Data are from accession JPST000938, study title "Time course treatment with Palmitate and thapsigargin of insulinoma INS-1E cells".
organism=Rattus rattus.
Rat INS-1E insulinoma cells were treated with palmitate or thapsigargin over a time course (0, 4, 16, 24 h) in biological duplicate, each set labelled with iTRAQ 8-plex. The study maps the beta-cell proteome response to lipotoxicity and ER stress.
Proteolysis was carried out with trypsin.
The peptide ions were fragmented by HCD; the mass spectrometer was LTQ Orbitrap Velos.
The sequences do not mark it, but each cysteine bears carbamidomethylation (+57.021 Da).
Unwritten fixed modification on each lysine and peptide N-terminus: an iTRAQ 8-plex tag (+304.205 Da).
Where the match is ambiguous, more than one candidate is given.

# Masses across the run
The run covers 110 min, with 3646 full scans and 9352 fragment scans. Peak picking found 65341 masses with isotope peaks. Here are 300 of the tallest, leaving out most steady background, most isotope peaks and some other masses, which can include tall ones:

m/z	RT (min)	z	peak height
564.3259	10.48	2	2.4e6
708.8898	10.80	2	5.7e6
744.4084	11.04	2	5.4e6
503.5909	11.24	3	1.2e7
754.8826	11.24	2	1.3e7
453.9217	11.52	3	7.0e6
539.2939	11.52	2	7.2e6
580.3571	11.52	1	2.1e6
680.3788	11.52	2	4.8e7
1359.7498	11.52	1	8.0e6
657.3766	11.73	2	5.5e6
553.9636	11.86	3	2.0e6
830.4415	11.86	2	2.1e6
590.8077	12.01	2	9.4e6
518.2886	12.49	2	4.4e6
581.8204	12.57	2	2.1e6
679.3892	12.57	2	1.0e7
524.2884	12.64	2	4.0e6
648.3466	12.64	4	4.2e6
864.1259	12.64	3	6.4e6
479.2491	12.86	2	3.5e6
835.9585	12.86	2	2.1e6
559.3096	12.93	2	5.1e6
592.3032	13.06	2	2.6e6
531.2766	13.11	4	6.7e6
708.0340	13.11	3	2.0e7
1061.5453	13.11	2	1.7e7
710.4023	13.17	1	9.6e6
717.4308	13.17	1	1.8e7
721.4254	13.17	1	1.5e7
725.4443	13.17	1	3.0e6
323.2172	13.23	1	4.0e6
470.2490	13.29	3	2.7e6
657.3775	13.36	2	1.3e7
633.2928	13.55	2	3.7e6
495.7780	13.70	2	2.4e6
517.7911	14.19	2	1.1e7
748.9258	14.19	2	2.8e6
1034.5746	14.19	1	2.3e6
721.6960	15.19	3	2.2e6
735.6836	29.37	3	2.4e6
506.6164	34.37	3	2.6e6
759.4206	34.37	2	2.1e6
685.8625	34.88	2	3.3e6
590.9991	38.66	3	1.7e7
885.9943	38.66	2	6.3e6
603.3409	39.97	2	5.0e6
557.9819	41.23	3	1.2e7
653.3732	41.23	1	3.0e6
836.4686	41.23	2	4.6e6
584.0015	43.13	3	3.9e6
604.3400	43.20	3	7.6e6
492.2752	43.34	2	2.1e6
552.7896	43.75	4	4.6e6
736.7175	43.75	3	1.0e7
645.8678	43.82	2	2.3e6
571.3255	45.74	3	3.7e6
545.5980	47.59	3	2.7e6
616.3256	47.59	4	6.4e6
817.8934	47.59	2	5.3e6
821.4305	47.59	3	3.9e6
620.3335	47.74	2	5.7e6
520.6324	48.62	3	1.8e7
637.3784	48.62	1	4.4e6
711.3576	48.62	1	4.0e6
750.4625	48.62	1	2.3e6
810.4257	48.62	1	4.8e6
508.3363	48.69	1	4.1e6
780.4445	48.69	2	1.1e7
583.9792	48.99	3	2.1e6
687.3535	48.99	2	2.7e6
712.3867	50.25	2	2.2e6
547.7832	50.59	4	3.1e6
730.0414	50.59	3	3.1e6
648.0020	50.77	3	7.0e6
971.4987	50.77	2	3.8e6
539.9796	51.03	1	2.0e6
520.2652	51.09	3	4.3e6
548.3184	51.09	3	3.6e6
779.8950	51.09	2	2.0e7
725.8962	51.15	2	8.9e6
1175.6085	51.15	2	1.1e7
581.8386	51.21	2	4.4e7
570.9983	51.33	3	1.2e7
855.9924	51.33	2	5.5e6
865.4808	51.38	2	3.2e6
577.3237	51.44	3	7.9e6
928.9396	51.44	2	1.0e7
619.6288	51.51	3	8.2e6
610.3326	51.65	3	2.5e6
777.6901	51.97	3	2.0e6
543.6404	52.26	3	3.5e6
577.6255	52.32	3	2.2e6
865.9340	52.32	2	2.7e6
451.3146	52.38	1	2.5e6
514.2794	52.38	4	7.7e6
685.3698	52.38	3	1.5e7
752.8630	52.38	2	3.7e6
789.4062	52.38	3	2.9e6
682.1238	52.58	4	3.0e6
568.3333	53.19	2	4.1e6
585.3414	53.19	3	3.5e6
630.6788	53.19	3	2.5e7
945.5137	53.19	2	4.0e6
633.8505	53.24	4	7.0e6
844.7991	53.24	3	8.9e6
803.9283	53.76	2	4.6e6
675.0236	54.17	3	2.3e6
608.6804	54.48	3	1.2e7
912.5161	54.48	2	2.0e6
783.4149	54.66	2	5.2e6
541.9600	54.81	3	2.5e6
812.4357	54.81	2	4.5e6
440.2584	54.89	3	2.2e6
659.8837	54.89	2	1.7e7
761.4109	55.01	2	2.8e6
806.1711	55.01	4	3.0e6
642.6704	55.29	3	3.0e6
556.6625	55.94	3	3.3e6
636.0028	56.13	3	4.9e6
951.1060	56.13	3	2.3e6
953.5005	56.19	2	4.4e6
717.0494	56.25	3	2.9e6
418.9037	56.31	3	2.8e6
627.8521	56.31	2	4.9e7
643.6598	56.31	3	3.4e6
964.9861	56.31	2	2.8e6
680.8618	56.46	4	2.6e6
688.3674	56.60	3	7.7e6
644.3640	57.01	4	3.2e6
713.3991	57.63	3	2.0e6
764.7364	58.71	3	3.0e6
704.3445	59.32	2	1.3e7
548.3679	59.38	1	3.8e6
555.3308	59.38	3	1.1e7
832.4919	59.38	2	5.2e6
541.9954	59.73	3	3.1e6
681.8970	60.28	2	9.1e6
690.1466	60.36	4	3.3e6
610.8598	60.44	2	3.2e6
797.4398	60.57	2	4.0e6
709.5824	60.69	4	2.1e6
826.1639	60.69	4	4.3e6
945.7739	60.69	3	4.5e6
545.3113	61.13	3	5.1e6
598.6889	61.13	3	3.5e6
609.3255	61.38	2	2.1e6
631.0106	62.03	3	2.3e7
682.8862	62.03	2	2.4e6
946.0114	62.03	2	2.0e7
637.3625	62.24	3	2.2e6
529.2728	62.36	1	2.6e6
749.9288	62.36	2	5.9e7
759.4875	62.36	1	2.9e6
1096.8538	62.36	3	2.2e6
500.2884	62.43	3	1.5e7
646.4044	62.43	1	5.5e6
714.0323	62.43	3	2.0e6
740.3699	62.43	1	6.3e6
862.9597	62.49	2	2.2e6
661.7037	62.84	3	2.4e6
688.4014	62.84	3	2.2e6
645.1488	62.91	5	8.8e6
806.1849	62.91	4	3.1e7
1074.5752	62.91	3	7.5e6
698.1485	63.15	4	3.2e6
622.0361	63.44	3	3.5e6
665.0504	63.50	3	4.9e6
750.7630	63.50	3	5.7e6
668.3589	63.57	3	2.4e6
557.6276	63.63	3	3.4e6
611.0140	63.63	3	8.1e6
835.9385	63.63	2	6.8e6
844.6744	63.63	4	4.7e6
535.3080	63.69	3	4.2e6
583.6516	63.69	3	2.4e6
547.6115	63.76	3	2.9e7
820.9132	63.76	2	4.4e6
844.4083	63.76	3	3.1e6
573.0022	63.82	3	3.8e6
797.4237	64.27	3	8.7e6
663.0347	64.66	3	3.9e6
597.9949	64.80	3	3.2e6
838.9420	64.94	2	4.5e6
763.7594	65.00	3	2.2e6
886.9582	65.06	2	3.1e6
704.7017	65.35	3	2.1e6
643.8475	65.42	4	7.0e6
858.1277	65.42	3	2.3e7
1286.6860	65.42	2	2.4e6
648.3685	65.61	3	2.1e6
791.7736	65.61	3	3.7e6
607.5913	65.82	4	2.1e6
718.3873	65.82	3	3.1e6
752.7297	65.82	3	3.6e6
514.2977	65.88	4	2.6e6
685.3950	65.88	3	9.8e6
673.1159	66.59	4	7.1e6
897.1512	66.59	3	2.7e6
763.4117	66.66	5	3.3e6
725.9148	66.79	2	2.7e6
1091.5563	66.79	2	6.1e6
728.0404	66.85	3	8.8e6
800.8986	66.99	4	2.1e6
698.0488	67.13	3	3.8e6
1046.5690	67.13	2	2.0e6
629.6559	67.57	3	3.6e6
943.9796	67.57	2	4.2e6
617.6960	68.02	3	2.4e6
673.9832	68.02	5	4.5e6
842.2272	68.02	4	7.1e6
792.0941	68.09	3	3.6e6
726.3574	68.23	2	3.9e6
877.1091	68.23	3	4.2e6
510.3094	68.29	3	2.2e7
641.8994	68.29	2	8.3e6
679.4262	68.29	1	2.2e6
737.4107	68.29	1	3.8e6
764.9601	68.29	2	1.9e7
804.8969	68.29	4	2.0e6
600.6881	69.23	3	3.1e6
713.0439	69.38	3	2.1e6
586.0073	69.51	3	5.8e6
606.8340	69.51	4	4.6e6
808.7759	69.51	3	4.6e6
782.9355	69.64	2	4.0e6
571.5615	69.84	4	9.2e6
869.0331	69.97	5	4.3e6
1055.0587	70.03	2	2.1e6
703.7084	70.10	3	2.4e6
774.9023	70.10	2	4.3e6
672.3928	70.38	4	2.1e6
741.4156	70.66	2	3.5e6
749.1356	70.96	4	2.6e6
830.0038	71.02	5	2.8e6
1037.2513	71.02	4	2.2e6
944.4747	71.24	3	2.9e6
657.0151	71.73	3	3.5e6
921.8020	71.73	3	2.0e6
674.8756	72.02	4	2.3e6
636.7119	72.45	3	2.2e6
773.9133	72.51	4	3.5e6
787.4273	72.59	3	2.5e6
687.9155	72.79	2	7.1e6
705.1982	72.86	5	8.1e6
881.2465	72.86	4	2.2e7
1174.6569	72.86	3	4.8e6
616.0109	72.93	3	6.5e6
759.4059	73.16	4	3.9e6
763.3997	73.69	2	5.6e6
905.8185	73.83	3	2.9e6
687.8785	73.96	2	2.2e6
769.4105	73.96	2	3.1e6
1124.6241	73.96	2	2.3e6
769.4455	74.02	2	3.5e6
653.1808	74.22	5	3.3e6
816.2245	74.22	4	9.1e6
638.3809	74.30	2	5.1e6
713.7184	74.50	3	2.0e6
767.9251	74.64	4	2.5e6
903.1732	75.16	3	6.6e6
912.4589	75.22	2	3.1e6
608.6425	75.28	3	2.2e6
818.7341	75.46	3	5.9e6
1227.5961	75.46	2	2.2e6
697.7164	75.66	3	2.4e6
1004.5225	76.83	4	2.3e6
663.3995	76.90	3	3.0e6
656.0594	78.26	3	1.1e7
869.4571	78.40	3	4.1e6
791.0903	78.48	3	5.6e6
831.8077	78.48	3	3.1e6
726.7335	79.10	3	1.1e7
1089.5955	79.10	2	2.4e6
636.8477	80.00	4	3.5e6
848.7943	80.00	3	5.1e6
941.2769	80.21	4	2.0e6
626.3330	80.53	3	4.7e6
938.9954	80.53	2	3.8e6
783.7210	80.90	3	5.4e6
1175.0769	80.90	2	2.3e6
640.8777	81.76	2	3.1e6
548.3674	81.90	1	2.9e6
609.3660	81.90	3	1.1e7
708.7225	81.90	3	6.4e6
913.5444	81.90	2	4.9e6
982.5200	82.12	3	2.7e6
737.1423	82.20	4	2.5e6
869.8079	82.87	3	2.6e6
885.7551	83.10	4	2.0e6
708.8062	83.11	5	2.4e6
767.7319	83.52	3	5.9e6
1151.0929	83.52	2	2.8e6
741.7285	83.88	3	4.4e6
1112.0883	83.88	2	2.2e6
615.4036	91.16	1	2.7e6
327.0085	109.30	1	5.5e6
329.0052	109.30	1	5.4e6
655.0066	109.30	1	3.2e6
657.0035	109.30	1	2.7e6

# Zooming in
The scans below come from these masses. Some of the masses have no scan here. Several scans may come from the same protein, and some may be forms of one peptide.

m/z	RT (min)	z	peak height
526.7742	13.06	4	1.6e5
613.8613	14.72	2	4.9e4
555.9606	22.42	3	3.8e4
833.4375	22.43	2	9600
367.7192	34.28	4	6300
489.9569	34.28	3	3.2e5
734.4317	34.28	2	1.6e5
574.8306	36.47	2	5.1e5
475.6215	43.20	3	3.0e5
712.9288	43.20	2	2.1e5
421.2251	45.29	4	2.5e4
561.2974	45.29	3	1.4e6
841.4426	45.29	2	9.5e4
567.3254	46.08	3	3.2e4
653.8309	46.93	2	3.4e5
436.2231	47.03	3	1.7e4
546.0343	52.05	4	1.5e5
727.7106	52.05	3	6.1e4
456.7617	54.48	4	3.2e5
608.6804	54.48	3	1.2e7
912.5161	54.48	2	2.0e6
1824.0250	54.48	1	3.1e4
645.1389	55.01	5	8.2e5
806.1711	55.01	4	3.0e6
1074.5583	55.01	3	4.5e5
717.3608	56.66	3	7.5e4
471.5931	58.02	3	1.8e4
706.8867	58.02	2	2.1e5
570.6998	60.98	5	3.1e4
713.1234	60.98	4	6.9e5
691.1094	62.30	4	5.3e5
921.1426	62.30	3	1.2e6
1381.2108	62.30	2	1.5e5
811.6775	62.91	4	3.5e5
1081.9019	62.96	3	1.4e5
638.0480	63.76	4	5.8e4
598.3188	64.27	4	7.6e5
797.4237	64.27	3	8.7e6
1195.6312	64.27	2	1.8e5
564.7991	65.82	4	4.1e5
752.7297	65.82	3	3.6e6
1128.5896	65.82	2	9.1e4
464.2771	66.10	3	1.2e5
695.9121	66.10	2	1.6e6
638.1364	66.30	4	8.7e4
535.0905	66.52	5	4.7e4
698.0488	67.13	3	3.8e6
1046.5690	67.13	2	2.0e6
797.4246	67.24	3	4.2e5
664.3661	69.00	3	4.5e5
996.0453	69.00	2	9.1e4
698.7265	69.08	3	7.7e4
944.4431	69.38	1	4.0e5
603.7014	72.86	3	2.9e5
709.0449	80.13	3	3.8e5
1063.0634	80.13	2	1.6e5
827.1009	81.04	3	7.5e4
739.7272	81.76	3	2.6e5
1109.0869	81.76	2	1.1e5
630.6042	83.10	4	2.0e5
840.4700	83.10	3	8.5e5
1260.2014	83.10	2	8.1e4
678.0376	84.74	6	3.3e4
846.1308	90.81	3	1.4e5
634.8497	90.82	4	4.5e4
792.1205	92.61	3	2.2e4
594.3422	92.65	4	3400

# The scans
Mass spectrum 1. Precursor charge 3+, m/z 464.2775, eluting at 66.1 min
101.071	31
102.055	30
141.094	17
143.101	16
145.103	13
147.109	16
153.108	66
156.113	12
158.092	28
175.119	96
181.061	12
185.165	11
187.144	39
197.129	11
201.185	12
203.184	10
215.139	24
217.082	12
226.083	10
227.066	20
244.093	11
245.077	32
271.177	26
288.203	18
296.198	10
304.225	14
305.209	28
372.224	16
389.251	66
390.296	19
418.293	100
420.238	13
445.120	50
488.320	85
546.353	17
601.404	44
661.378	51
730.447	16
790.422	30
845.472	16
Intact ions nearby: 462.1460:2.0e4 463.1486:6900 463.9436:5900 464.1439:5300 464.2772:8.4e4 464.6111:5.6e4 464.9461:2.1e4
Best match: LQDELVTLR - confident, 99%
From: Microtubule-actin cross-linking factor 1 (Macf1, D3ZHV2, Rattus norvegicus)
Fragment ions: 175.119 y1, 288.203 y2, 389.251 y3, 488.320 y4, 601.404 y5, 730.447 y6, 845.472 y7, 418.293 b1, 546.353 b2, 661.378 b3, 790.422 b4, 158.092 y1-NH3, 271.177 y2-NH3, 372.224 y3-NH3, 187.144 int TL-CO, 197.129 int TL-H2O, 215.139 int TL, 217.082 int DE-CO, 227.066 int DE-H2O, 244.093 int QD, 245.077 int DE, 101.071 imm Q, 102.055 imm E, 305.209 intact tag

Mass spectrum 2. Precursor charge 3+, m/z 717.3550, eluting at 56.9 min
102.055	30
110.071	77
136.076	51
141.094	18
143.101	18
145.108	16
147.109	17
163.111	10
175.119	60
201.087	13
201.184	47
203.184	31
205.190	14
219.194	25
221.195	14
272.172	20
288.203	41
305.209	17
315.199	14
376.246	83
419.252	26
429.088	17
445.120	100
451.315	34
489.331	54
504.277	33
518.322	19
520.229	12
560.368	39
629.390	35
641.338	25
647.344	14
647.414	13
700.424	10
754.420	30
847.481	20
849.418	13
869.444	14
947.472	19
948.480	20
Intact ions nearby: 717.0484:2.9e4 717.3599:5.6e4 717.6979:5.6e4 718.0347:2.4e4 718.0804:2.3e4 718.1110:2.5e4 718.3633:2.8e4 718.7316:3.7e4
Best match: ALASAEASM(ox)EDLHSEIR - probable, 90%
From: SPG11 vesicle trafficking associated, spatacsin (Spg11, A0A0G2JZP7, Rattus norvegicus)
Fragment ions: 175.119 y1, 288.203 y2, 504.277 y4, 641.338 y5, 754.420 y6, 869.444 y7, 376.246 b1, 489.331 b2, 560.368 b3, 847.481 b6, 629.390 b4-H2O, 700.424 b5-H2O, 201.087 int AE, 102.055 imm E, 110.071 imm H, 305.209 intact tag

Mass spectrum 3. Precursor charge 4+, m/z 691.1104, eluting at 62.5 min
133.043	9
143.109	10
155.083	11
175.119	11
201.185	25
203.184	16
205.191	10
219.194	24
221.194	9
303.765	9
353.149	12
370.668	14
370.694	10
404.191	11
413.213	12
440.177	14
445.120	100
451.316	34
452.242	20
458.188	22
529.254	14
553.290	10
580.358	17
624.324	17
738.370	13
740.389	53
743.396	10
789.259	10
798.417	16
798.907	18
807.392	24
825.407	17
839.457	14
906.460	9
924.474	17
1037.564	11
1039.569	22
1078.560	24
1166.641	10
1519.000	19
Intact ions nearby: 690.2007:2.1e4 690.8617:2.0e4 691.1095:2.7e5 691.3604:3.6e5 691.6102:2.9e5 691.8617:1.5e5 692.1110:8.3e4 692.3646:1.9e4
Best match: M(ox)TANSVLEPGSSEVSLVCEK - confident, 99%
From: Ro60, Y RNA binding protein (Ro60, A0ABK0LK12, Rattus norvegicus)
Fragment ions: 451.316 y1, 580.358 y2, 740.389 y3, 370.694 y3++, 839.457 y4, 1039.569 y6, 798.417 y12++, 452.242 b1, 553.290 b2, 624.324 b3, 738.370 b4, 825.407 b5, 924.474 b6, 1037.564 b7, 807.392 b5-H2O, 906.460 b6-H2O, 155.083 int PG, 458.188 int PGSSE, 133.043 imm C(cam), 798.907 y12++ isotope

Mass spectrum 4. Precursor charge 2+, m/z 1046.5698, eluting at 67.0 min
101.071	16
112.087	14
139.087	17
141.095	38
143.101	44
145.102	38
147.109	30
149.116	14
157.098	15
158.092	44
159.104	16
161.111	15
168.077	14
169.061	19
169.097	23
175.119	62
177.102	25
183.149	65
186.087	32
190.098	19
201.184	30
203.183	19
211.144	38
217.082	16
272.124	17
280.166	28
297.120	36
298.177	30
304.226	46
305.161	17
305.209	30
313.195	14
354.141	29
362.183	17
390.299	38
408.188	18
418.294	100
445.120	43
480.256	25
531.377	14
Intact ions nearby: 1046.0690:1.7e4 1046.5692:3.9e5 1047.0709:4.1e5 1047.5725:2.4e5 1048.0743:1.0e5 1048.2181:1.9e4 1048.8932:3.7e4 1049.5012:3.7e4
Best match: IIQGQGVDAPLSETGFR - probable, 90%
From: Fructose-2,6-bisphosphatase TIGAR (Tigar, A0A0G2K8S8, Rattus norvegicus)
Fragment ions: 175.119 y1, 480.256 y4, 418.294 b1, 531.377 b2, 158.092 y1-NH3, 305.161 y2-NH3, 362.183 y3-NH3, 390.299 a1, 272.124 int GVD, 280.166 int PLS-H2O, 298.177 int PLS, 101.071 imm Q, 112.087 imm R-NH3, 305.209 intact tag

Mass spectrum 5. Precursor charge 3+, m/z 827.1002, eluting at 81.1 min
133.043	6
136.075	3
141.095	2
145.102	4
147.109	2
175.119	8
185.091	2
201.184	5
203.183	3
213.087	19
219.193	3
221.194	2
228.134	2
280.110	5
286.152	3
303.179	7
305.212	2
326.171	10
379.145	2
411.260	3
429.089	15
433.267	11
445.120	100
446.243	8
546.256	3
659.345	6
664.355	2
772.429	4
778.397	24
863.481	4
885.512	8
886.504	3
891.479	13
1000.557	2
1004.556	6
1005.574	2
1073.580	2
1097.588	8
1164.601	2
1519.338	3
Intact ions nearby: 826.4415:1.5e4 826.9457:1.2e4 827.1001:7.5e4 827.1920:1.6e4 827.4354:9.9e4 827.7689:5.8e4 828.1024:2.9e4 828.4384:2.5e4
Best match: QSSGNLLCFAPDLIINEQR - confident, 99%
From: Glucocorticoid receptor (Nr3c1, P06536, Rattus norvegicus)
Fragment ions: 175.119 y1, 303.179 y2, 546.256 y4, 659.345 y5, 772.429 y6, 885.512 y7, 1097.588 y9, 433.267 b1, 664.355 b4, 778.397 b5, 891.479 b6, 1004.556 b7, 1164.601 b8, 286.152 y2-NH3, 863.481 a6, 326.171 int PDL, 379.145 int CFA, 133.043 imm C(cam), 305.212 intact tag, 886.504 y7 isotope, 1005.574 b7 isotope

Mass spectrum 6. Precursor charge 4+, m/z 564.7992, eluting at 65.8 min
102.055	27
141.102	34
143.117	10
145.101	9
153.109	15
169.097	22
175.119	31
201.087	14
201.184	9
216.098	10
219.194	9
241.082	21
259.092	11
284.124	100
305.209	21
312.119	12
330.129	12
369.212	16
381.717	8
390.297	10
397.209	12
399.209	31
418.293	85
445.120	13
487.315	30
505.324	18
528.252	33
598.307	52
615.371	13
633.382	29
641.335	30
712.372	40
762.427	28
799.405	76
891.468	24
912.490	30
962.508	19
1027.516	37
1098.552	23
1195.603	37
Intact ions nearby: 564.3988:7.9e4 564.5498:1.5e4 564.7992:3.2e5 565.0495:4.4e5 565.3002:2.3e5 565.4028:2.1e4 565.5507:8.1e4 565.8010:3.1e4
Best match: LSQEEAVPADLSALESHR - confident, 99%
From: Microtubule-actin cross-linking factor 1 (Macf1, D3ZHV2, Rattus norvegicus)
Fragment ions: 175.119 y1, 399.209 y3, 528.252 y4, 641.335 y5, 712.372 y6, 799.405 y7, 912.490 y8, 1027.516 y9, 1098.552 y10, 1195.603 y11, 598.307 y11++, 418.293 b1, 505.324 b2, 633.382 b3, 762.427 b4, 891.468 b5, 962.508 b6, 487.315 b2-H2O, 615.371 b3-H2O, 390.297 a1, 141.102 int PA-CO, 169.097 int PA, 201.087 int EA, 216.098 int SQ, 241.082 int EE-H2O, 259.092 int EE, 284.124 int PAD, 312.119 int EEA-H2O, 330.129 int EEA, 397.209 int EAVP, 102.055 imm E, 305.209 intact tag

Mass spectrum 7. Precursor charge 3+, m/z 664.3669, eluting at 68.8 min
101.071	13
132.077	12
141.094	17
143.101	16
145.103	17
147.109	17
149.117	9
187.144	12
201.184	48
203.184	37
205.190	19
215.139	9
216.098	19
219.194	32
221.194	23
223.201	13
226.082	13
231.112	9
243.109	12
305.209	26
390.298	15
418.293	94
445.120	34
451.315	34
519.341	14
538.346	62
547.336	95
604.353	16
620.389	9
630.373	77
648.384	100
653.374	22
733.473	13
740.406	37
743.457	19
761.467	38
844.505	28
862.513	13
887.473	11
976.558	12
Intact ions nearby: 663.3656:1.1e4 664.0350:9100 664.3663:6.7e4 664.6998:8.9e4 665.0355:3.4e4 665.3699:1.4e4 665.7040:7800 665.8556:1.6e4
Best match: LETLTNQFSDSK - confident, 99%
From: ELKS/Rab6-interacting/CAST family member 1 (Erc1, Q811U3, Rattus norvegicus)
Fragment ions: 451.315 y1, 538.346 y2, 653.374 y3, 740.406 y4, 887.473 y5, 418.293 b1, 547.336 b2, 648.384 b3, 761.467 b4, 862.513 b5, 976.558 b6, 630.373 b3-H2O, 743.457 b4-H2O, 844.505 b5-H2O, 390.298 a1, 519.341 a2, 620.389 a3, 733.473 a4, 187.144 int TL-CO, 215.139 int TL, 216.098 int TN, 243.109 int NQ, 101.071 imm Q, 305.209 intact tag

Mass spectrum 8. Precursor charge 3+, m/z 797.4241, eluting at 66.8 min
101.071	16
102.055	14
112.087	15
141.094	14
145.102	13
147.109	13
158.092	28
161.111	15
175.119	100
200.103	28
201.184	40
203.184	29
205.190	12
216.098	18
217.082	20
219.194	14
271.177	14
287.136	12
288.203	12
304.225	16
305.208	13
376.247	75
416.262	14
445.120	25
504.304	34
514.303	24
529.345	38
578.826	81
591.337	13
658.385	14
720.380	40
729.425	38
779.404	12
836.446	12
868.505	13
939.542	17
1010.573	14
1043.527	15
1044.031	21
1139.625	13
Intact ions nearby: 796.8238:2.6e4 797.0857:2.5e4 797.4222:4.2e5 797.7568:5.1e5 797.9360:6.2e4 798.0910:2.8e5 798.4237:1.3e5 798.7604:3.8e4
Best match: AQSELSGAADEAARAEIQIR - confident, 99%
From: ATP synthase F(1) complex subunit delta, mitochondrial (Atp5f1d, P35434, Rattus norvegicus)
Fragment ions: 175.119 y1, 288.203 y2, 416.262 y3, 529.345 y4, 658.385 y5, 729.425 y6, 514.303 y9++, 578.826 y10++, 779.404 y15++, 376.247 b1, 504.304 b2, 591.337 b3, 720.380 b4, 158.092 y1-NH3, 271.177 y2-NH3, 868.505 y7-NH3, 939.542 y8-NH3, 1010.573 y9-NH3, 1139.625 y10-NH3, 1043.527 b18-NH3++, 200.103 int GAA, 216.098 int QS, 217.082 int SE, 287.136 int SGAA, 101.071 imm Q, 102.055 imm E, 112.087 imm R-NH3, 305.208 intact tag, 1044.031 b18-NH3++ isotope

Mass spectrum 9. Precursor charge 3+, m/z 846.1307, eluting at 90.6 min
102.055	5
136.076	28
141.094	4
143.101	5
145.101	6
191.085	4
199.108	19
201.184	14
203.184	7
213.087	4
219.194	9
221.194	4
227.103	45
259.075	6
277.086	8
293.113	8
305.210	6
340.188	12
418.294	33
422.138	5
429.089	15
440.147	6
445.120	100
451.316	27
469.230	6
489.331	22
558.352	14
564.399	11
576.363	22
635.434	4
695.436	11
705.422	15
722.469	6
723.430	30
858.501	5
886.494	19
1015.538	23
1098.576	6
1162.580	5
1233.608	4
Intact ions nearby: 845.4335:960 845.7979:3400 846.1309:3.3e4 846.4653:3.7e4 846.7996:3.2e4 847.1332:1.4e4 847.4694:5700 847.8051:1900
Best match: LASFYEM(ox)AIPEIESAIK - confident, 99%
From: Activating signal cointegrator 1 complex subunit 2 (Ascc2, A0A8I6ANY1, Rattus norvegicus)
Fragment ions: 451.316 y1, 564.399 y2, 635.434 y3, 722.469 y4, 418.294 b1, 489.331 b2, 576.363 b3, 723.430 b4, 886.494 b5, 1015.538 b6, 1162.580 b7, 1233.608 b8, 558.352 b3-H2O, 705.422 b4-H2O, 1098.576 b7-CH4SO, 695.436 a4, 858.501 a5, 199.108 int PE-CO, 227.103 int PE, 259.075 int EM(ox)-H2O, 277.086 int EM(ox), 293.113 int YE, 340.188 int IPE, 422.138 int YEM(ox)-H2O, 440.147 int YEM(ox), 469.230 int PEIE, 102.055 imm E, 136.076 imm Y, 305.210 intact tag

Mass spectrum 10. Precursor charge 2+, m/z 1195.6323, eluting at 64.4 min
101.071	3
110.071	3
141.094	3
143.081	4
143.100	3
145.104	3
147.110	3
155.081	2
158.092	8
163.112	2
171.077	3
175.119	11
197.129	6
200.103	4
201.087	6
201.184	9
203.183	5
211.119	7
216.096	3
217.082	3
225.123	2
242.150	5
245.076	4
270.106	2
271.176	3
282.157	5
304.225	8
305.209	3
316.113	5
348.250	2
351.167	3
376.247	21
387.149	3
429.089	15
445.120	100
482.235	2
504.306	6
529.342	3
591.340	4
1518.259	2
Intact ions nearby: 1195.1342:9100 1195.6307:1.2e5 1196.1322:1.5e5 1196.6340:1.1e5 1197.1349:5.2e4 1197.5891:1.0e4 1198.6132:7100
The same neutral mass as scan 8, at another charge, but 2 min earlier. Shared peaks include that scan's b1, b2, b3, y1 and y4.
Best match: AQSELSGAADEAARAEIQIR - probable, 90%
From: ATP synthase F(1) complex subunit delta, mitochondrial (Atp5f1d, P35434, Rattus norvegicus)
Fragment ions: 175.119 y1, 529.342 y4, 376.247 b1, 504.306 b2, 591.340 b3, 158.092 y1-NH3, 271.176 y2-NH3, 348.250 a1, 101.071 imm Q, 305.209 intact tag

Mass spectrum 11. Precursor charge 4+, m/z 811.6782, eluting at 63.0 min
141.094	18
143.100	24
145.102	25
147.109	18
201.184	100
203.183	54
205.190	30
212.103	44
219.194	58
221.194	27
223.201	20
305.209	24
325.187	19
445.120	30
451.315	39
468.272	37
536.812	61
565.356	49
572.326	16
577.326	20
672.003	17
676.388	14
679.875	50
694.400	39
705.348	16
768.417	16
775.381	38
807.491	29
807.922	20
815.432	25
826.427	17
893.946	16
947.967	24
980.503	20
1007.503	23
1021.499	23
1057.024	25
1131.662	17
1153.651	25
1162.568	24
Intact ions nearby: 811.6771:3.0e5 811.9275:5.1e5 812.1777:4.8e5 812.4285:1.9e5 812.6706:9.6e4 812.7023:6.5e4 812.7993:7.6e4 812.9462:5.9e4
Best match: YGKDATNVGDEGGFAPNILENK with a sodium ion in place of a proton (+21.982 Da); the site is not settled - probable, 90%
From: Alpha-enolase (Eno1, P04764, Rattus norvegicus)
Fragment ions: 451.315 y1, 565.356 y2, 694.400 y3, 807.491 y4, 1131.662 y7, 807.922 y12++, 893.946 y14++, 468.272 b1, 536.812 b4++, 572.326 b5++, 679.875 b7++, 815.432 b10++, 947.967 b13++, 1021.499 b14++, 1057.024 b15++, 1162.568 b17++, 676.388 y3-H2O, 212.103 int PN, 325.187 int PNI, 305.209 intact tag

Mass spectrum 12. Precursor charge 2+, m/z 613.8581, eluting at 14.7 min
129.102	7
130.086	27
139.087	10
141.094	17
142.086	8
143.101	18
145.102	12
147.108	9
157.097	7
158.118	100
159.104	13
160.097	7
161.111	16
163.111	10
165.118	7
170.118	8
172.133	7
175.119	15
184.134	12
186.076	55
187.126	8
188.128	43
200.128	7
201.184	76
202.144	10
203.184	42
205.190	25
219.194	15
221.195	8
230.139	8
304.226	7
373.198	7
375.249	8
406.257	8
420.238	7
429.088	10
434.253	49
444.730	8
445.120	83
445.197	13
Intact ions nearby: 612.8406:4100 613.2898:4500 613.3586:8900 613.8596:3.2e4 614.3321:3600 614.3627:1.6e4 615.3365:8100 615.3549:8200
Best match: no peptide assigned

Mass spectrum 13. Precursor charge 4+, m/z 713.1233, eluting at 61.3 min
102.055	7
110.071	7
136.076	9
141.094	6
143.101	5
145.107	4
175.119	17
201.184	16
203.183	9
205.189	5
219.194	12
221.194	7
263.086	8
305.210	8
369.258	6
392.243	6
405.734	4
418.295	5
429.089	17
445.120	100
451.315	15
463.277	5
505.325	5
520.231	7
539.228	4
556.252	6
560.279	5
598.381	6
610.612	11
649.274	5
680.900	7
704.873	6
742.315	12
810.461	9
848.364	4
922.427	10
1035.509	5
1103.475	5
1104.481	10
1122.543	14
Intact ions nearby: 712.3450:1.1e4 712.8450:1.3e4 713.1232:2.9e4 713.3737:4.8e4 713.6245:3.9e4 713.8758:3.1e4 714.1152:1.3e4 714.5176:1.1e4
Best match: SAPSYLDSATRDPSTSVPDFK - probable, 90%
From: Protein phosphatase 6, regulatory subunit 1 (Ppp6r1, A0ABK0LTU6, Rattus norvegicus)
Fragment ions: 451.315 y1, 598.381 y2, 810.461 y4, 405.734 y4++, 392.243 b1, 463.277 b2, 136.076 imm Y, 305.210 intact tag

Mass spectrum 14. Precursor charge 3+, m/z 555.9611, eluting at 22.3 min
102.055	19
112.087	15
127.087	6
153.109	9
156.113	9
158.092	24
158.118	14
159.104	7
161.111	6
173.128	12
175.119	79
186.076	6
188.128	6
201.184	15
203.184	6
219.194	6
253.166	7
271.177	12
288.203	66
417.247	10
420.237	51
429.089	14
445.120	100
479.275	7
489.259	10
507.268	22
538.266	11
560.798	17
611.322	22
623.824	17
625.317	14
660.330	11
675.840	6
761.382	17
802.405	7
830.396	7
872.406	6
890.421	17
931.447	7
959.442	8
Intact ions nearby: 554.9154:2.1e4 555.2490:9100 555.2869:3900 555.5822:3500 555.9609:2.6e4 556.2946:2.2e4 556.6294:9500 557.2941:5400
Best match: DSLRETNEELR - confident, 99%
From: Hook microtubule-tethering protein 2 (Hook2, A0ABK0LU36, Rattus norvegicus)
Fragment ions: 175.119 y1, 288.203 y2, 417.247 y3, 660.330 y5, 761.382 y6, 890.421 y7, 623.824 y10++, 420.237 b1, 507.268 b2, 560.798 b7++, 625.317 b8++, 158.092 y1-NH3, 271.177 y2-NH3, 872.406 y7-H2O, 489.259 b2-H2O, 479.275 a2, 102.055 imm E, 112.087 imm R-NH3

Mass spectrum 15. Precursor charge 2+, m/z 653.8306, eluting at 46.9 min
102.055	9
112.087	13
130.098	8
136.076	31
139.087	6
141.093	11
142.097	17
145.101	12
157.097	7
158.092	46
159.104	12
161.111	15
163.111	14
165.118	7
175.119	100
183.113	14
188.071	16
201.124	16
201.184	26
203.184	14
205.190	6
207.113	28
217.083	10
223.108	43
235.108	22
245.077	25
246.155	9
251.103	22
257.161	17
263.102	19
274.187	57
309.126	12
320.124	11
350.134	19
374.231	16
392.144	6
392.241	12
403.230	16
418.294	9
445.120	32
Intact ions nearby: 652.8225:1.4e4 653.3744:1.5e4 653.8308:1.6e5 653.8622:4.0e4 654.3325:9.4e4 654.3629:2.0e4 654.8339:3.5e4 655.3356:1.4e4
Best match: SYSFDEVR - confident, 99%
From: Nicotinamide phosphoribosyltransferase (Nampt, Q80Z29, Rattus norvegicus)
Fragment ions: 175.119 y1, 274.187 y2, 403.230 y3, 392.241 b1, 158.092 y1-NH3, 257.161 y2-NH3, 350.134 int SFD, 392.144 int FDE, 102.055 imm E, 112.087 imm R-NH3, 136.076 imm Y

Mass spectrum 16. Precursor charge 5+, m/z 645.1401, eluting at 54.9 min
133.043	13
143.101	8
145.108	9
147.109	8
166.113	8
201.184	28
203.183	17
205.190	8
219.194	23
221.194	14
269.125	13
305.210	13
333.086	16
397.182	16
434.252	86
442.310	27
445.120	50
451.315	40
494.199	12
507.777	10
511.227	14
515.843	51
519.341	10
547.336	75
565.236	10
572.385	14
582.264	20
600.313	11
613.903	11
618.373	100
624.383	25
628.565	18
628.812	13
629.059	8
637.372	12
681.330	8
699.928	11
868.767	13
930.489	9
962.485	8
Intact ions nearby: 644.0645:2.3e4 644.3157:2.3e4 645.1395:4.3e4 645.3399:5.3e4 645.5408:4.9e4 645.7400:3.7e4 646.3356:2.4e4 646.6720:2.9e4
Best match: EIAPGNQNAVCGDEGDM(ox)IFKK - probable, 90%
From: Synaptotagmin-like protein 4 (Sytl4, Q8VHQ7, Rattus norvegicus)
Fragment ions: 451.315 y1, 442.310 y2++, 515.843 y3++, 572.385 y4++, 962.485 y11++, 868.767 y18+++, 434.252 b1, 547.336 b2, 618.373 b3, 930.489 y11-CH4SO++, 519.341 a2, 269.125 int PGN, 333.086 int CGD, 397.182 int PGNQ, 511.227 int PGNQN, 582.264 int PGNQNA, 133.043 imm C(cam), 305.210 intact tag

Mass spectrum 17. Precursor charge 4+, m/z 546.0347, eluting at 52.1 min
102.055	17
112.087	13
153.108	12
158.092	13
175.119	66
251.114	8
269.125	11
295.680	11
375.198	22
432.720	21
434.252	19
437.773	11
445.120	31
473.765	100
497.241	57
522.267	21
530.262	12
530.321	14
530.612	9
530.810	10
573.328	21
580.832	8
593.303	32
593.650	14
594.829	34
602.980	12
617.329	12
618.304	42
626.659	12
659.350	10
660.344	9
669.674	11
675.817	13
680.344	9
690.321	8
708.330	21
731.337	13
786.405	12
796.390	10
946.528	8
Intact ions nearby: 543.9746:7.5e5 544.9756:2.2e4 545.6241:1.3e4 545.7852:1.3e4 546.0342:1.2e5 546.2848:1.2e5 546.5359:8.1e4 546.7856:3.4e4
Best match: ERLQDLEERDAFAER - confident, 99%
From: Pre-mRNA-splicing factor ATP-dependent RNA helicase DHX16 (Dhx16, A0A9K3Y7B8, Rattus norvegicus)
Fragment ions: 175.119 y1, 375.198 y3, 522.267 y4, 593.303 y5, 708.330 y6, 432.720 y7++, 497.241 y8++, 618.304 y10++, 675.817 y11++, 796.390 y13++, 434.252 b1, 295.680 b2++, 946.528 b5, 473.765 b5++, 594.829 b7++, 659.350 b8++, 602.980 b12+++, 626.659 b13+++, 669.674 b14+++, 158.092 y1-NH3, 690.321 y6-H2O, 731.337 y12-NH3++, 573.328 b2-NH3, 786.405 b10-NH3++, 102.055 imm E, 112.087 imm R-NH3

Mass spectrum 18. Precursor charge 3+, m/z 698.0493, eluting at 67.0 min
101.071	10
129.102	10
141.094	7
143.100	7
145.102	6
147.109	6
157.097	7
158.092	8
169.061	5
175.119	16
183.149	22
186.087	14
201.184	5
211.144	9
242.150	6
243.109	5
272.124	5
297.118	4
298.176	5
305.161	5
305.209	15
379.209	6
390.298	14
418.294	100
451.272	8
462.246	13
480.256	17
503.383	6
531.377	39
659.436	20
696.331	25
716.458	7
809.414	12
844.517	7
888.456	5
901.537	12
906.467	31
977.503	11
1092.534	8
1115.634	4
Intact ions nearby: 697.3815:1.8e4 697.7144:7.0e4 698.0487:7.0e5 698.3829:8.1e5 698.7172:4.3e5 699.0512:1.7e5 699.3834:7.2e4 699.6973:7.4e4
Same neutral mass as scan 4, at another charge and at about the same time. Shared peaks include scan 4's b1, b2, y1 and y4.
Best match: IIQGQGVDAPLSETGFR - confident, 99%
From: Fructose-2,6-bisphosphatase TIGAR (Tigar, A0A0G2K8S8, Rattus norvegicus)
Fragment ions: 175.119 y1, 379.209 y3, 480.256 y4, 696.331 y6, 809.414 y7, 906.467 y8, 977.503 y9, 1092.534 y10, 418.294 b1, 531.377 b2, 659.436 b3, 716.458 b4, 844.517 b5, 901.537 b6, 1115.634 b8, 158.092 y1-NH3, 462.246 y4-H2O, 888.456 y8-H2O, 390.298 a1, 503.383 a2, 129.102 int GV-CO, 157.097 int GV, 183.149 int PL-CO, 186.087 int QG, 211.144 int PL, 242.150 int IQ, 243.109 int GQG, 272.124 int GVD, 298.176 int PLS, 101.071 imm Q, 305.209 intact tag

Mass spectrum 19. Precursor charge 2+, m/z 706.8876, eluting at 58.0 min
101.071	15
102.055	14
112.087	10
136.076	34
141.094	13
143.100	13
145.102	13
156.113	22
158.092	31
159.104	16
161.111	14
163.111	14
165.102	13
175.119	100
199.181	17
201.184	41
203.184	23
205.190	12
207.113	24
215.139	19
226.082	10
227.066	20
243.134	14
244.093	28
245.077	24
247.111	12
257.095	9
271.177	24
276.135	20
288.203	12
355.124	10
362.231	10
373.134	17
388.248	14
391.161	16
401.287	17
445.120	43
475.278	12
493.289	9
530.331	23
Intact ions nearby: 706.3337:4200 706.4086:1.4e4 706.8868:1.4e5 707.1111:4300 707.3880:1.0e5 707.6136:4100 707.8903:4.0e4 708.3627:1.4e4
Best match: TSFQDELIR - confident, 99%
From: Microtubule-associated protein 9 (Map9, D3ZAG3, Rattus norvegicus)
Fragment ions: 175.119 y1, 288.203 y2, 401.287 y3, 530.331 y4, 493.289 b2, 158.092 y1-NH3, 271.177 y2-NH3, 475.278 b2-H2O, 355.124 int QDE-H2O, 373.134 int QDE, 391.161 int FQD, 101.071 imm Q, 102.055 imm E, 112.087 imm R-NH3

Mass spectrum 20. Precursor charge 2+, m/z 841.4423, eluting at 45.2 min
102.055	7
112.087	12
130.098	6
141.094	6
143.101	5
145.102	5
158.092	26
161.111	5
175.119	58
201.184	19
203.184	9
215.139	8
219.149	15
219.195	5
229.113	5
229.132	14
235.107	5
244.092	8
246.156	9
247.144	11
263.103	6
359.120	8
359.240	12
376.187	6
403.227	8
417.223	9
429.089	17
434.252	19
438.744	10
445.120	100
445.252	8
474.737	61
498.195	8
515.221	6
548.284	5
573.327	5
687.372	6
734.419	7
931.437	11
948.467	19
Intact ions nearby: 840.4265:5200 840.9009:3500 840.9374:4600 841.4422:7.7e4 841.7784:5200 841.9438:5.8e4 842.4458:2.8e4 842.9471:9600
Best match: ERNEDFVEIAR - confident, 99%
From: Synaptojanin-1 (Synj1, Q62910, Rattus norvegicus)
Fragment ions: 175.119 y1, 246.156 y2, 359.240 y3, 734.419 y6, 434.252 b1, 948.467 b5, 474.737 b5++, 158.092 y1-NH3, 229.132 y2-NH3, 573.327 b2-NH3, 687.372 b3-NH3, 931.437 b5-NH3, 219.149 int FV-CO, 235.107 int DF-CO, 244.092 int NE, 247.144 int FV, 263.103 int DF, 359.120 int NED, 376.187 int FVE, 515.221 int RNED, 102.055 imm E, 112.087 imm R-NH3

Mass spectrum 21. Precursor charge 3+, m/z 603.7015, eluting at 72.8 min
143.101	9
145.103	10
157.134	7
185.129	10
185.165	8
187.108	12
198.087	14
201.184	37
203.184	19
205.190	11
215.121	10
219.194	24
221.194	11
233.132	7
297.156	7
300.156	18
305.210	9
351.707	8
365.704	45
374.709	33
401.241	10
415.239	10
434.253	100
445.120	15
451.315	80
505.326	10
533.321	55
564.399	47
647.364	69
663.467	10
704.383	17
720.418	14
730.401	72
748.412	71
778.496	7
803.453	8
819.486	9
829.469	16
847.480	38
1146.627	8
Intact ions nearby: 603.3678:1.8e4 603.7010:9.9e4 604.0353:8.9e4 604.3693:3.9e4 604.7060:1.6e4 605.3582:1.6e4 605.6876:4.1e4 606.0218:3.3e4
Best match: EVNTVLADVIK - confident, 99%
From: VPS35 endosomal protein-sorting factor-like (Vps35l, Q5XI83, Rattus norvegicus)
Fragment ions: 451.315 y1, 564.399 y2, 663.467 y3, 778.496 y4, 434.253 b1, 533.321 b2, 647.364 b3, 748.412 b4, 847.480 b5, 1146.627 b8, 730.401 b4-H2O, 829.469 b5-H2O, 505.326 a2, 720.418 a4, 819.486 a5, 157.134 int LA-CO, 185.129 int LA, 300.156 int LAD, 305.210 intact tag

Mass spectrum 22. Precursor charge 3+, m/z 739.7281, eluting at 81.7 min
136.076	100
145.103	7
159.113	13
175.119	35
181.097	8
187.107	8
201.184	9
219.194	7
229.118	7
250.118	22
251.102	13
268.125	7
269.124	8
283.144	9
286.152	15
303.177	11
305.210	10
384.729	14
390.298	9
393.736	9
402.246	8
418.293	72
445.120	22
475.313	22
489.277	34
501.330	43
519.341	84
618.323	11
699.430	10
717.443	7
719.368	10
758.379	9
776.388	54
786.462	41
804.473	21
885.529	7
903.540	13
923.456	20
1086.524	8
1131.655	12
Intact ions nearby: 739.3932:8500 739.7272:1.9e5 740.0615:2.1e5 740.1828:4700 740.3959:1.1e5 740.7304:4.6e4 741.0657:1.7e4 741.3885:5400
Best match: LTPTSVLDYFGTESVQR - confident, 99%
From: Replication factor C subunit 1 (Rfc1, A6JDF1, Rattus norvegicus)
Fragment ions: 175.119 y1, 303.177 y2, 402.246 y3, 489.277 y4, 618.323 y5, 719.368 y6, 776.388 y7, 923.456 y8, 1086.524 y9, 418.293 b1, 519.341 b2, 717.443 b4, 804.473 b5, 903.540 b6, 1131.655 b8, 286.152 y2-NH3, 758.379 y7-H2O, 501.330 b2-H2O, 699.430 b4-H2O, 786.462 b5-H2O, 885.529 b6-H2O, 390.298 a1, 159.113 int SV-CO, 187.107 int SV, 229.118 int LD, 136.076 imm Y, 305.210 intact tag

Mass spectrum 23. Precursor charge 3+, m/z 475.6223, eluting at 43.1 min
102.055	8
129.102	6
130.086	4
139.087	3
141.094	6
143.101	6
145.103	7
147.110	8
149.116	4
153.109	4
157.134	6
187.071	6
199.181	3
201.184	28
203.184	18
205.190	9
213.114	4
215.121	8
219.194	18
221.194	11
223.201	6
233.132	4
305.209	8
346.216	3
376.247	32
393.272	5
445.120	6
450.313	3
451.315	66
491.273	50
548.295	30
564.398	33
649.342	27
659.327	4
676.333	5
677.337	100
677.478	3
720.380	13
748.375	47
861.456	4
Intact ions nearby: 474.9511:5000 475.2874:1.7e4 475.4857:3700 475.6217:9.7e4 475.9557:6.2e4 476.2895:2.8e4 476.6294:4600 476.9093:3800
Best match: ADGEAILK - confident, 99%
From: Spermine synthase (Sms, Q3MIE9, Rattus norvegicus)
Fragment ions: 451.315 y1, 564.398 y2, 677.478 y3, 376.247 b1, 491.273 b2, 548.295 b3, 677.337 b4, 748.375 b5, 861.456 b6, 659.327 b4-H2O, 649.342 a4, 720.380 a5, 187.071 int GE, 102.055 imm E, 305.209 intact tag

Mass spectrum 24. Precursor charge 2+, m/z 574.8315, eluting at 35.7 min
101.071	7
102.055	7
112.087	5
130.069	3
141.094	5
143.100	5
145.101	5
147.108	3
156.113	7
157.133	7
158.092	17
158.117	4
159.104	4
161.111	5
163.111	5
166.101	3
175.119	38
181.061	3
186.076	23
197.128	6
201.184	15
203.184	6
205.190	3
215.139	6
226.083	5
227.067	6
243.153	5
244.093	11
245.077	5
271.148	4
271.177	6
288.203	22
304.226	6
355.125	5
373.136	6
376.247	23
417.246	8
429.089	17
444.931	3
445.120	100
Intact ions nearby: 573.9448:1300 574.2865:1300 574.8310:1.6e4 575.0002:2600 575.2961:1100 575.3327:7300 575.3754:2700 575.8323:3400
Best match: ALQDELR - possible, 60% or AIQDEIR - unlikely, 35%
From: ELKS/Rab6-interacting/CAST family member 1 (Erc1, Q811U3, Rattus norvegicus) (or a close relative)
Fragment ions for the first candidate: 175.119 y1, 288.203 y2, 417.246 y3, 376.247 b1, 158.092 y1-NH3, 271.177 y2-NH3, 355.125 int QDE-H2O, 373.136 int QDE, 101.071 imm Q, 102.055 imm E, 112.087 imm R-NH3

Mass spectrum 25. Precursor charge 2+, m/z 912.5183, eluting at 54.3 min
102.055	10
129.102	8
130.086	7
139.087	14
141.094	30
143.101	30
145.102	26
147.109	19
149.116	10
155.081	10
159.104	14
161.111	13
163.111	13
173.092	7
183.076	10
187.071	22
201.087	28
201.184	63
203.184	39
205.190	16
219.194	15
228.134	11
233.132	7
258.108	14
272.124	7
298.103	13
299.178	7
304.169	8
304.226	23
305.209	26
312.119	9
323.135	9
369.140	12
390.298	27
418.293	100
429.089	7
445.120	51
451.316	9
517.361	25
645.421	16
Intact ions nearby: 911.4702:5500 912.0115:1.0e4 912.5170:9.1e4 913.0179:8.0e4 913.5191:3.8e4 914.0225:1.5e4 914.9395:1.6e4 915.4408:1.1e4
Best match: IVQAEGEAEAAK - probable, 90%
From: Prohibitin-2 (Phb2, Q5XIH7, Rattus norvegicus)
Fragment ions: 451.316 y1, 418.293 b1, 517.361 b2, 645.421 b3, 390.298 a1, 258.108 int AEG, 272.124 int AEA, 102.055 imm E, 305.209 intact tag

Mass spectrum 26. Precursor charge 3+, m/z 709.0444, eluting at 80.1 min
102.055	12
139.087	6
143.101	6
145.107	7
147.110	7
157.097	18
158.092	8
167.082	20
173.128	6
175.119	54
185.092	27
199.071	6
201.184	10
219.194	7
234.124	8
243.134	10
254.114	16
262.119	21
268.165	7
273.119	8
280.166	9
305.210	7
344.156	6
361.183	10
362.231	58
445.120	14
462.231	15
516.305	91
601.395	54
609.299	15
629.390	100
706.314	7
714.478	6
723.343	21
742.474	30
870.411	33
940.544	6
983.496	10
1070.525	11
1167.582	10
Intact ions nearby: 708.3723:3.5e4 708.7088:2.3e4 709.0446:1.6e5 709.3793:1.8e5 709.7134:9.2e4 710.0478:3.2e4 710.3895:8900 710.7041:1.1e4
Best match: GPGLLESPSIFNFTADR - confident, 99%
From: La ribonucleoprotein 4B (Larp4b, A0A8I6AUI4, Rattus norvegicus)
Fragment ions: 175.119 y1, 361.183 y3, 462.231 y4, 609.299 y5, 723.343 y6, 870.411 y7, 983.496 y8, 1070.525 y9, 1167.582 y10, 362.231 b1, 516.305 b3, 629.390 b4, 742.474 b5, 158.092 y1-NH3, 273.119 y2-NH3, 344.156 y3-NH3, 706.314 y6-NH3, 940.544 b7-H2O, 601.395 a4, 714.478 a5, 157.097 int SP-CO, 167.082 int SP-H2O, 185.092 int SP, 234.124 int FN-CO, 243.134 int LE, 262.119 int FN, 268.165 int PGL, 102.055 imm E, 305.210 intact tag

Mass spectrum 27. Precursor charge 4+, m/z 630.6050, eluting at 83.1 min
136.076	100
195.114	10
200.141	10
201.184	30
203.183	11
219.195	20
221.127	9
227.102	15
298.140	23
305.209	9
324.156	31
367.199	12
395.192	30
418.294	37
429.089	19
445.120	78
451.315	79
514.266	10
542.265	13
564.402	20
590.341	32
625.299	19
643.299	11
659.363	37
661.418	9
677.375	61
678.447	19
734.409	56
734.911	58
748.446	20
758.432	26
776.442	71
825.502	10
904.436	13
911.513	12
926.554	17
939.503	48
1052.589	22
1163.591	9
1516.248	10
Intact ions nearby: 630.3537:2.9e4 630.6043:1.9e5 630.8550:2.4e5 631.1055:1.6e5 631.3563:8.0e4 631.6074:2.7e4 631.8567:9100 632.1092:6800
Best match: LGDSVYLPPEAFTFNIK - confident, 99%
From: DNA (cytosine-5)-methyltransferase 1 (Dnmt1, Q9Z330, Rattus norvegicus)
Fragment ions: 451.315 y1, 564.402 y2, 678.447 y3, 825.502 y4, 926.554 y5, 734.409 y10++, 418.294 b1, 590.341 b3, 677.375 b4, 776.442 b5, 939.503 b6, 1052.589 b7, 661.418 y3-NH3, 659.363 b4-H2O, 758.432 b5-H2O, 748.446 a5, 911.513 a6, 195.114 int PP, 227.102 int PE, 298.140 int PEA, 324.156 int PPE, 395.192 int PPEA, 542.265 int PPEAF, 643.299 int PPEAFT, 136.076 imm Y, 305.209 intact tag, 734.911 y10++ isotope

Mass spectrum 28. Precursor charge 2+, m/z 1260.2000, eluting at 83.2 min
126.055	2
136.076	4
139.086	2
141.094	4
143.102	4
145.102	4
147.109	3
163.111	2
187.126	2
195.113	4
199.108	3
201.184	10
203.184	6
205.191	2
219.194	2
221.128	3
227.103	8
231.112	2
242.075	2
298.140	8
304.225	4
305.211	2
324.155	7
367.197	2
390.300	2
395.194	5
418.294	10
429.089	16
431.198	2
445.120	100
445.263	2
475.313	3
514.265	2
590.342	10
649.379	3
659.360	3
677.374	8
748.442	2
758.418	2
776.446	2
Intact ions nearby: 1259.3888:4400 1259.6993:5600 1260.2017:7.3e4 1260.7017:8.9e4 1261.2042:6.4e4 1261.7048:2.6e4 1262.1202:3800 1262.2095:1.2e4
Same neutral mass as scan 27, at another charge and at about the same time. Recurring here: that scan's b1, b3, b4 and b5.
Best match: LGDSVYLPPEAFTFNIK - probable, 90%
From: DNA (cytosine-5)-methyltransferase 1 (Dnmt1, Q9Z330, Rattus norvegicus)
Fragment ions: 418.294 b1, 475.313 b2, 590.342 b3, 677.374 b4, 776.446 b5, 659.360 b4-H2O, 390.300 a1, 649.379 a4, 748.442 a5, 136.076 imm Y, 305.211 intact tag

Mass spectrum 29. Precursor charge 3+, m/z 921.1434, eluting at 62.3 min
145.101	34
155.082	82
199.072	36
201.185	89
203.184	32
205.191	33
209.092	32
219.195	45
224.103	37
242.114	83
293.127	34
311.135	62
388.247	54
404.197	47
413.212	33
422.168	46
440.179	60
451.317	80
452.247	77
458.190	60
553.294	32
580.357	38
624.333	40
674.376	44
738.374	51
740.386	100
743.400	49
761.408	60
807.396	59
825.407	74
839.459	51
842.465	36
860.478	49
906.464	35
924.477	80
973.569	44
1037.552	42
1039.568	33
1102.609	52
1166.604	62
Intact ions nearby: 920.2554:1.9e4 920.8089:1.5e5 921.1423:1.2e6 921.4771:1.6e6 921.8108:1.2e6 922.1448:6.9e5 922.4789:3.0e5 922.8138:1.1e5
The same neutral mass as scan 3, at another charge and at about the same time. Shared peaks include scan 3's b5, b6, b7, y1, y2, y3, y4 and y6.
Best match: M(ox)TANSVLEPGSSEVSLVCEK - confident, 99%
From: Ro60, Y RNA binding protein (Ro60, A0ABK0LK12, Rattus norvegicus)
Fragment ions: 451.317 y1, 580.357 y2, 740.386 y3, 839.459 y4, 1039.568 y6, 452.247 b1, 553.294 b2, 624.333 b3, 738.374 b4, 825.407 b5, 924.477 b6, 1037.552 b7, 1166.604 b8, 674.376 b4-CH4SO, 761.408 b5-CH4SO, 807.396 b5-H2O, 860.478 b6-CH4SO, 906.464 b6-H2O, 973.569 b7-CH4SO, 1102.609 b8-CH4SO, 155.082 int PG, 224.103 int PGS-H2O, 242.114 int PGS, 458.190 int PGSSE

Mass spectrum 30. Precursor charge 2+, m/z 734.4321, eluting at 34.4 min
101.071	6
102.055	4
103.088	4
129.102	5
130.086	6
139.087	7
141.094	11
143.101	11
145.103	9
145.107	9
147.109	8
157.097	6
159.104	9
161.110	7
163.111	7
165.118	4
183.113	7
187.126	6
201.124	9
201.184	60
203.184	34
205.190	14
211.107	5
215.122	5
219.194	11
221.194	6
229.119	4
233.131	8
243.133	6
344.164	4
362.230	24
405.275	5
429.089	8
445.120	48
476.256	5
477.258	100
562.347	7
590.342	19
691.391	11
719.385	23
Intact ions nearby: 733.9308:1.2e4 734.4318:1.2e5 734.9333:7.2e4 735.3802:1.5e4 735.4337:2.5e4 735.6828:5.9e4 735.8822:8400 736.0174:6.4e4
Best match: GDLEVQAK - confident, 99%
From: Ribosome biogenesis protein BRX1 homolog (Brix1, Q4QQT6, Rattus norvegicus)
Fragment ions: 362.230 b1, 477.258 b2, 590.342 b3, 719.385 b4, 562.347 a3, 691.391 a4, 101.071 imm Q, 102.055 imm E

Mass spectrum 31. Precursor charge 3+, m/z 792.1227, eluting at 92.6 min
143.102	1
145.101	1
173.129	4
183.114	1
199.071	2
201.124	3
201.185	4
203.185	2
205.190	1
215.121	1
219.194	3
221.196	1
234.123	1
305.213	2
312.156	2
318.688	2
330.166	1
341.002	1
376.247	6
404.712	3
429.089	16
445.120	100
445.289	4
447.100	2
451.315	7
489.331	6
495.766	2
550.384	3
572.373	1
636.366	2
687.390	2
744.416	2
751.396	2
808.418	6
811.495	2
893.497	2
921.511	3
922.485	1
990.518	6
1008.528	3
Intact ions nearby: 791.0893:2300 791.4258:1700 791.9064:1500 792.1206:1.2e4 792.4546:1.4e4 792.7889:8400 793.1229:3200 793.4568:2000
Best match: ALM(ox)DGLSLESLLNFVK - confident, 99%
From: Nardilysin (Nrdc, P47245, Rattus norvegicus)
Fragment ions: 451.315 y1, 550.384 y2, 811.495 y4, 376.247 b1, 489.331 b2, 636.366 b3, 751.396 b4, 808.418 b5, 1008.528 b7, 572.373 b3-CH4SO, 687.390 b4-CH4SO, 744.416 b5-CH4SO, 990.518 b7-H2O, 312.156 int SLE-H2O, 330.166 int SLE, 305.213 intact tag

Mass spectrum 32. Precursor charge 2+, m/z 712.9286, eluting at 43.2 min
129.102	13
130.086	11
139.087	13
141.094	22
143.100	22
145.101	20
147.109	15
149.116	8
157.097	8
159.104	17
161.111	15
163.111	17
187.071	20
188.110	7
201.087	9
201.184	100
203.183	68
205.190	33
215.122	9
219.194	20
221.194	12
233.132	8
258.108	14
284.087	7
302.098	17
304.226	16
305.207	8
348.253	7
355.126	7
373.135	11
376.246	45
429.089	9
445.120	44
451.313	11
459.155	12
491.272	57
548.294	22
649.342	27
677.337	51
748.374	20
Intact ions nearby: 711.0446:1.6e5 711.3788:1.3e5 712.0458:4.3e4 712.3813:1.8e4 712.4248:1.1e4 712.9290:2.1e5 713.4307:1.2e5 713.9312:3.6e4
Same neutral mass as scan 23, in a different charge state and at about the same time. The peaks in common include that scan's b1, b2, b3, b4, b5 and y1.
Best match: ADGEAILK - confident, 99%
From: Spermine synthase (Sms, Q3MIE9, Rattus norvegicus)
Fragment ions: 451.313 y1, 376.246 b1, 491.272 b2, 548.294 b3, 677.337 b4, 748.374 b5, 348.253 a1, 649.342 a4, 258.108 int GEA, 284.087 int DGE-H2O, 302.098 int DGE, 373.135 int DGEA, 305.207 intact tag

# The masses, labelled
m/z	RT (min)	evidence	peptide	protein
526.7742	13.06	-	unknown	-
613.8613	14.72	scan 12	unknown	-
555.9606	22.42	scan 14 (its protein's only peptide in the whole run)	DSLRETNEELR	Hook2 (rests on one peptide)
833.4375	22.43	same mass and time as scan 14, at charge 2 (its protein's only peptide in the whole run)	DSLRETNEELR	Hook2 (rests on one peptide)
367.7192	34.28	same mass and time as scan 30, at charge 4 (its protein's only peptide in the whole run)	GDLEVQAK	Brix1 (rests on one peptide)
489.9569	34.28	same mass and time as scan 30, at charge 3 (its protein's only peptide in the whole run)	GDLEVQAK	Brix1 (rests on one peptide)
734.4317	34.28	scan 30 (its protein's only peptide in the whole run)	GDLEVQAK	Brix1 (rests on one peptide)
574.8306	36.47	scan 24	ALQDELR (I or L uncertain)	Erc1 (or a close relative)
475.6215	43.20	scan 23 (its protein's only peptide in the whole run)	ADGEAILK	Sms (rests on one peptide)
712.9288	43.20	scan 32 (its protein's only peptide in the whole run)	ADGEAILK	Sms (rests on one peptide)
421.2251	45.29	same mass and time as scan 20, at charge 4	ERNEDFVEIAR	Synj1
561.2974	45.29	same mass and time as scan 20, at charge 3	ERNEDFVEIAR	Synj1
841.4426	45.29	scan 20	ERNEDFVEIAR	Synj1
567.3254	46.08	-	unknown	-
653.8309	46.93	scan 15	SYSFDEVR	Nampt
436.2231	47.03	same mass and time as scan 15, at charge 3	SYSFDEVR	Nampt
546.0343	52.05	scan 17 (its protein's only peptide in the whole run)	ERLQDLEERDAFAER	Dhx16 (rests on one peptide)
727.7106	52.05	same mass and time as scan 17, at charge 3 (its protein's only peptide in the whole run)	ERLQDLEERDAFAER	Dhx16 (rests on one peptide)
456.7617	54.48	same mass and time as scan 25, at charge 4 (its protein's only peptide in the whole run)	IVQAEGEAEAAK	Phb2 (rests on one peptide)
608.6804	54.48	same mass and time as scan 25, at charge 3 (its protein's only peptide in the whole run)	IVQAEGEAEAAK	Phb2 (rests on one peptide)
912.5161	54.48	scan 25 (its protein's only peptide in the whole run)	IVQAEGEAEAAK	Phb2 (rests on one peptide)
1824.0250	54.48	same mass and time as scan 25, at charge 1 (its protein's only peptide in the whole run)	IVQAEGEAEAAK	Phb2 (rests on one peptide)
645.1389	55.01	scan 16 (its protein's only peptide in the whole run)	EIAPGNQNAVCGDEGDM(ox)IFKK	Sytl4 (rests on one peptide)
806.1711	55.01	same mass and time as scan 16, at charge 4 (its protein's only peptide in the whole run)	EIAPGNQNAVCGDEGDM(ox)IFKK	Sytl4 (rests on one peptide)
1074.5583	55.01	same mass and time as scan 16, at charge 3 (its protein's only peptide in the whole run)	EIAPGNQNAVCGDEGDM(ox)IFKK	Sytl4 (rests on one peptide)
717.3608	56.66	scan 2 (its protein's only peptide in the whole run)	ALASAEASM(ox)EDLHSEIR	Spg11 (rests on one peptide)
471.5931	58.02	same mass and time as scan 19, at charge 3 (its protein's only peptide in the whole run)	TSFQDELIR	Map9 (rests on one peptide)
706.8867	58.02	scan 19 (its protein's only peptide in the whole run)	TSFQDELIR	Map9 (rests on one peptide)
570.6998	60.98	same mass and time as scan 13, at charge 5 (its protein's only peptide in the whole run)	SAPSYLDSATRDPSTSVPDFK	Ppp6r1 (rests on one peptide)
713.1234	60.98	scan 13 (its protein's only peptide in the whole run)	SAPSYLDSATRDPSTSVPDFK	Ppp6r1 (rests on one peptide)
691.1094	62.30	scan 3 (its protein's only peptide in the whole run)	M(ox)TANSVLEPGSSEVSLVCEK	Ro60 (rests on one peptide)
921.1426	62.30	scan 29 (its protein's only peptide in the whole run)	M(ox)TANSVLEPGSSEVSLVCEK	Ro60 (rests on one peptide)
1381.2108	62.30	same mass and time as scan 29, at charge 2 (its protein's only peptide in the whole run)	M(ox)TANSVLEPGSSEVSLVCEK	Ro60 (rests on one peptide)
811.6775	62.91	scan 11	YGKDATNVGDEGGFAPNILENK, carrying a sodium ion in place of a proton (+21.982 Da) at an undetermined site	Eno1
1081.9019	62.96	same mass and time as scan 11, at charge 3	YGKDATNVGDEGGFAPNILENK with a sodium ion in place of a proton (+21.982 Da) (unlocalised)	Eno1
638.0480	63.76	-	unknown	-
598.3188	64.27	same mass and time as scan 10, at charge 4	AQSELSGAADEAARAEIQIR	Atp5f1d
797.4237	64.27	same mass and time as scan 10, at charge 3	AQSELSGAADEAARAEIQIR	Atp5f1d
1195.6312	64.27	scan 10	AQSELSGAADEAARAEIQIR	Atp5f1d
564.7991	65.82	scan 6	LSQEEAVPADLSALESHR	Macf1
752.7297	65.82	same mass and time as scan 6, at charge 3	LSQEEAVPADLSALESHR	Macf1
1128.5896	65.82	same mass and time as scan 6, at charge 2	LSQEEAVPADLSALESHR	Macf1
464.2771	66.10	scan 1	LQDELVTLR	Macf1
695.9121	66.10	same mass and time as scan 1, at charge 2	LQDELVTLR	Macf1
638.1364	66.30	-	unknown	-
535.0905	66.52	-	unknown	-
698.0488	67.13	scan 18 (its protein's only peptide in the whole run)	IIQGQGVDAPLSETGFR	Tigar (rests on one peptide)
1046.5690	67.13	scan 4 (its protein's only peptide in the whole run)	IIQGQGVDAPLSETGFR	Tigar (rests on one peptide)
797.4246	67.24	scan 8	AQSELSGAADEAARAEIQIR	Atp5f1d
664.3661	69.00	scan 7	LETLTNQFSDSK	Erc1
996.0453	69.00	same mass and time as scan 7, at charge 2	LETLTNQFSDSK	Erc1
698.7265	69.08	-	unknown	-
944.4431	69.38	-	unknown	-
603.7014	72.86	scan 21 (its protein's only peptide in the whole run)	EVNTVLADVIK	Vps35l (rests on one peptide)
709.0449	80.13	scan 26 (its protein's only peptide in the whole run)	GPGLLESPSIFNFTADR	Larp4b (rests on one peptide)
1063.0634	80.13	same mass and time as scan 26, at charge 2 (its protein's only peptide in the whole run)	GPGLLESPSIFNFTADR	Larp4b (rests on one peptide)
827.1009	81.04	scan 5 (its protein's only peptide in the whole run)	QSSGNLLCFAPDLIINEQR	Nr3c1 (rests on one peptide)
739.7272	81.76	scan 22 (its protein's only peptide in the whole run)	LTPTSVLDYFGTESVQR	Rfc1 (rests on one peptide)
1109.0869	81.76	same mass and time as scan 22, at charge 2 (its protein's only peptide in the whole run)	LTPTSVLDYFGTESVQR	Rfc1 (rests on one peptide)
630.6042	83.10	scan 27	LGDSVYLPPEAFTFNIK	Dnmt1
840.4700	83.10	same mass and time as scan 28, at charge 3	LGDSVYLPPEAFTFNIK	Dnmt1
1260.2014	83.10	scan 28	LGDSVYLPPEAFTFNIK	Dnmt1
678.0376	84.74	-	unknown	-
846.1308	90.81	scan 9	LASFYEM(ox)AIPEIESAIK	Ascc2
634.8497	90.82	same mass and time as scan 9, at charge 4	LASFYEM(ox)AIPEIESAIK	Ascc2
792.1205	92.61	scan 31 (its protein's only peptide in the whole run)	ALM(ox)DGLSLESLLNFVK	Nrdc (rests on one peptide)
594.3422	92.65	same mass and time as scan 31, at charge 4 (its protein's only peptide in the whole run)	ALM(ox)DGLSLESLLNFVK	Nrdc (rests on one peptide)

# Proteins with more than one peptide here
- Scans 1 and 6: 2 peptides of Microtubule-actin cross-linking factor 1 (Macf1, D3ZHV2, Rattus norvegicus). These scans cover residues 512-520 and 1180-1197 of its 5430 residues.
- Scans 7 and 24: 2 peptides of ELKS/Rab6-interacting/CAST family member 1 (Erc1, Q811U3, Rattus norvegicus). These scans cover residues 231-237 and 461-472 of its 948 residues. 1 of the peptides could also come from a close relative.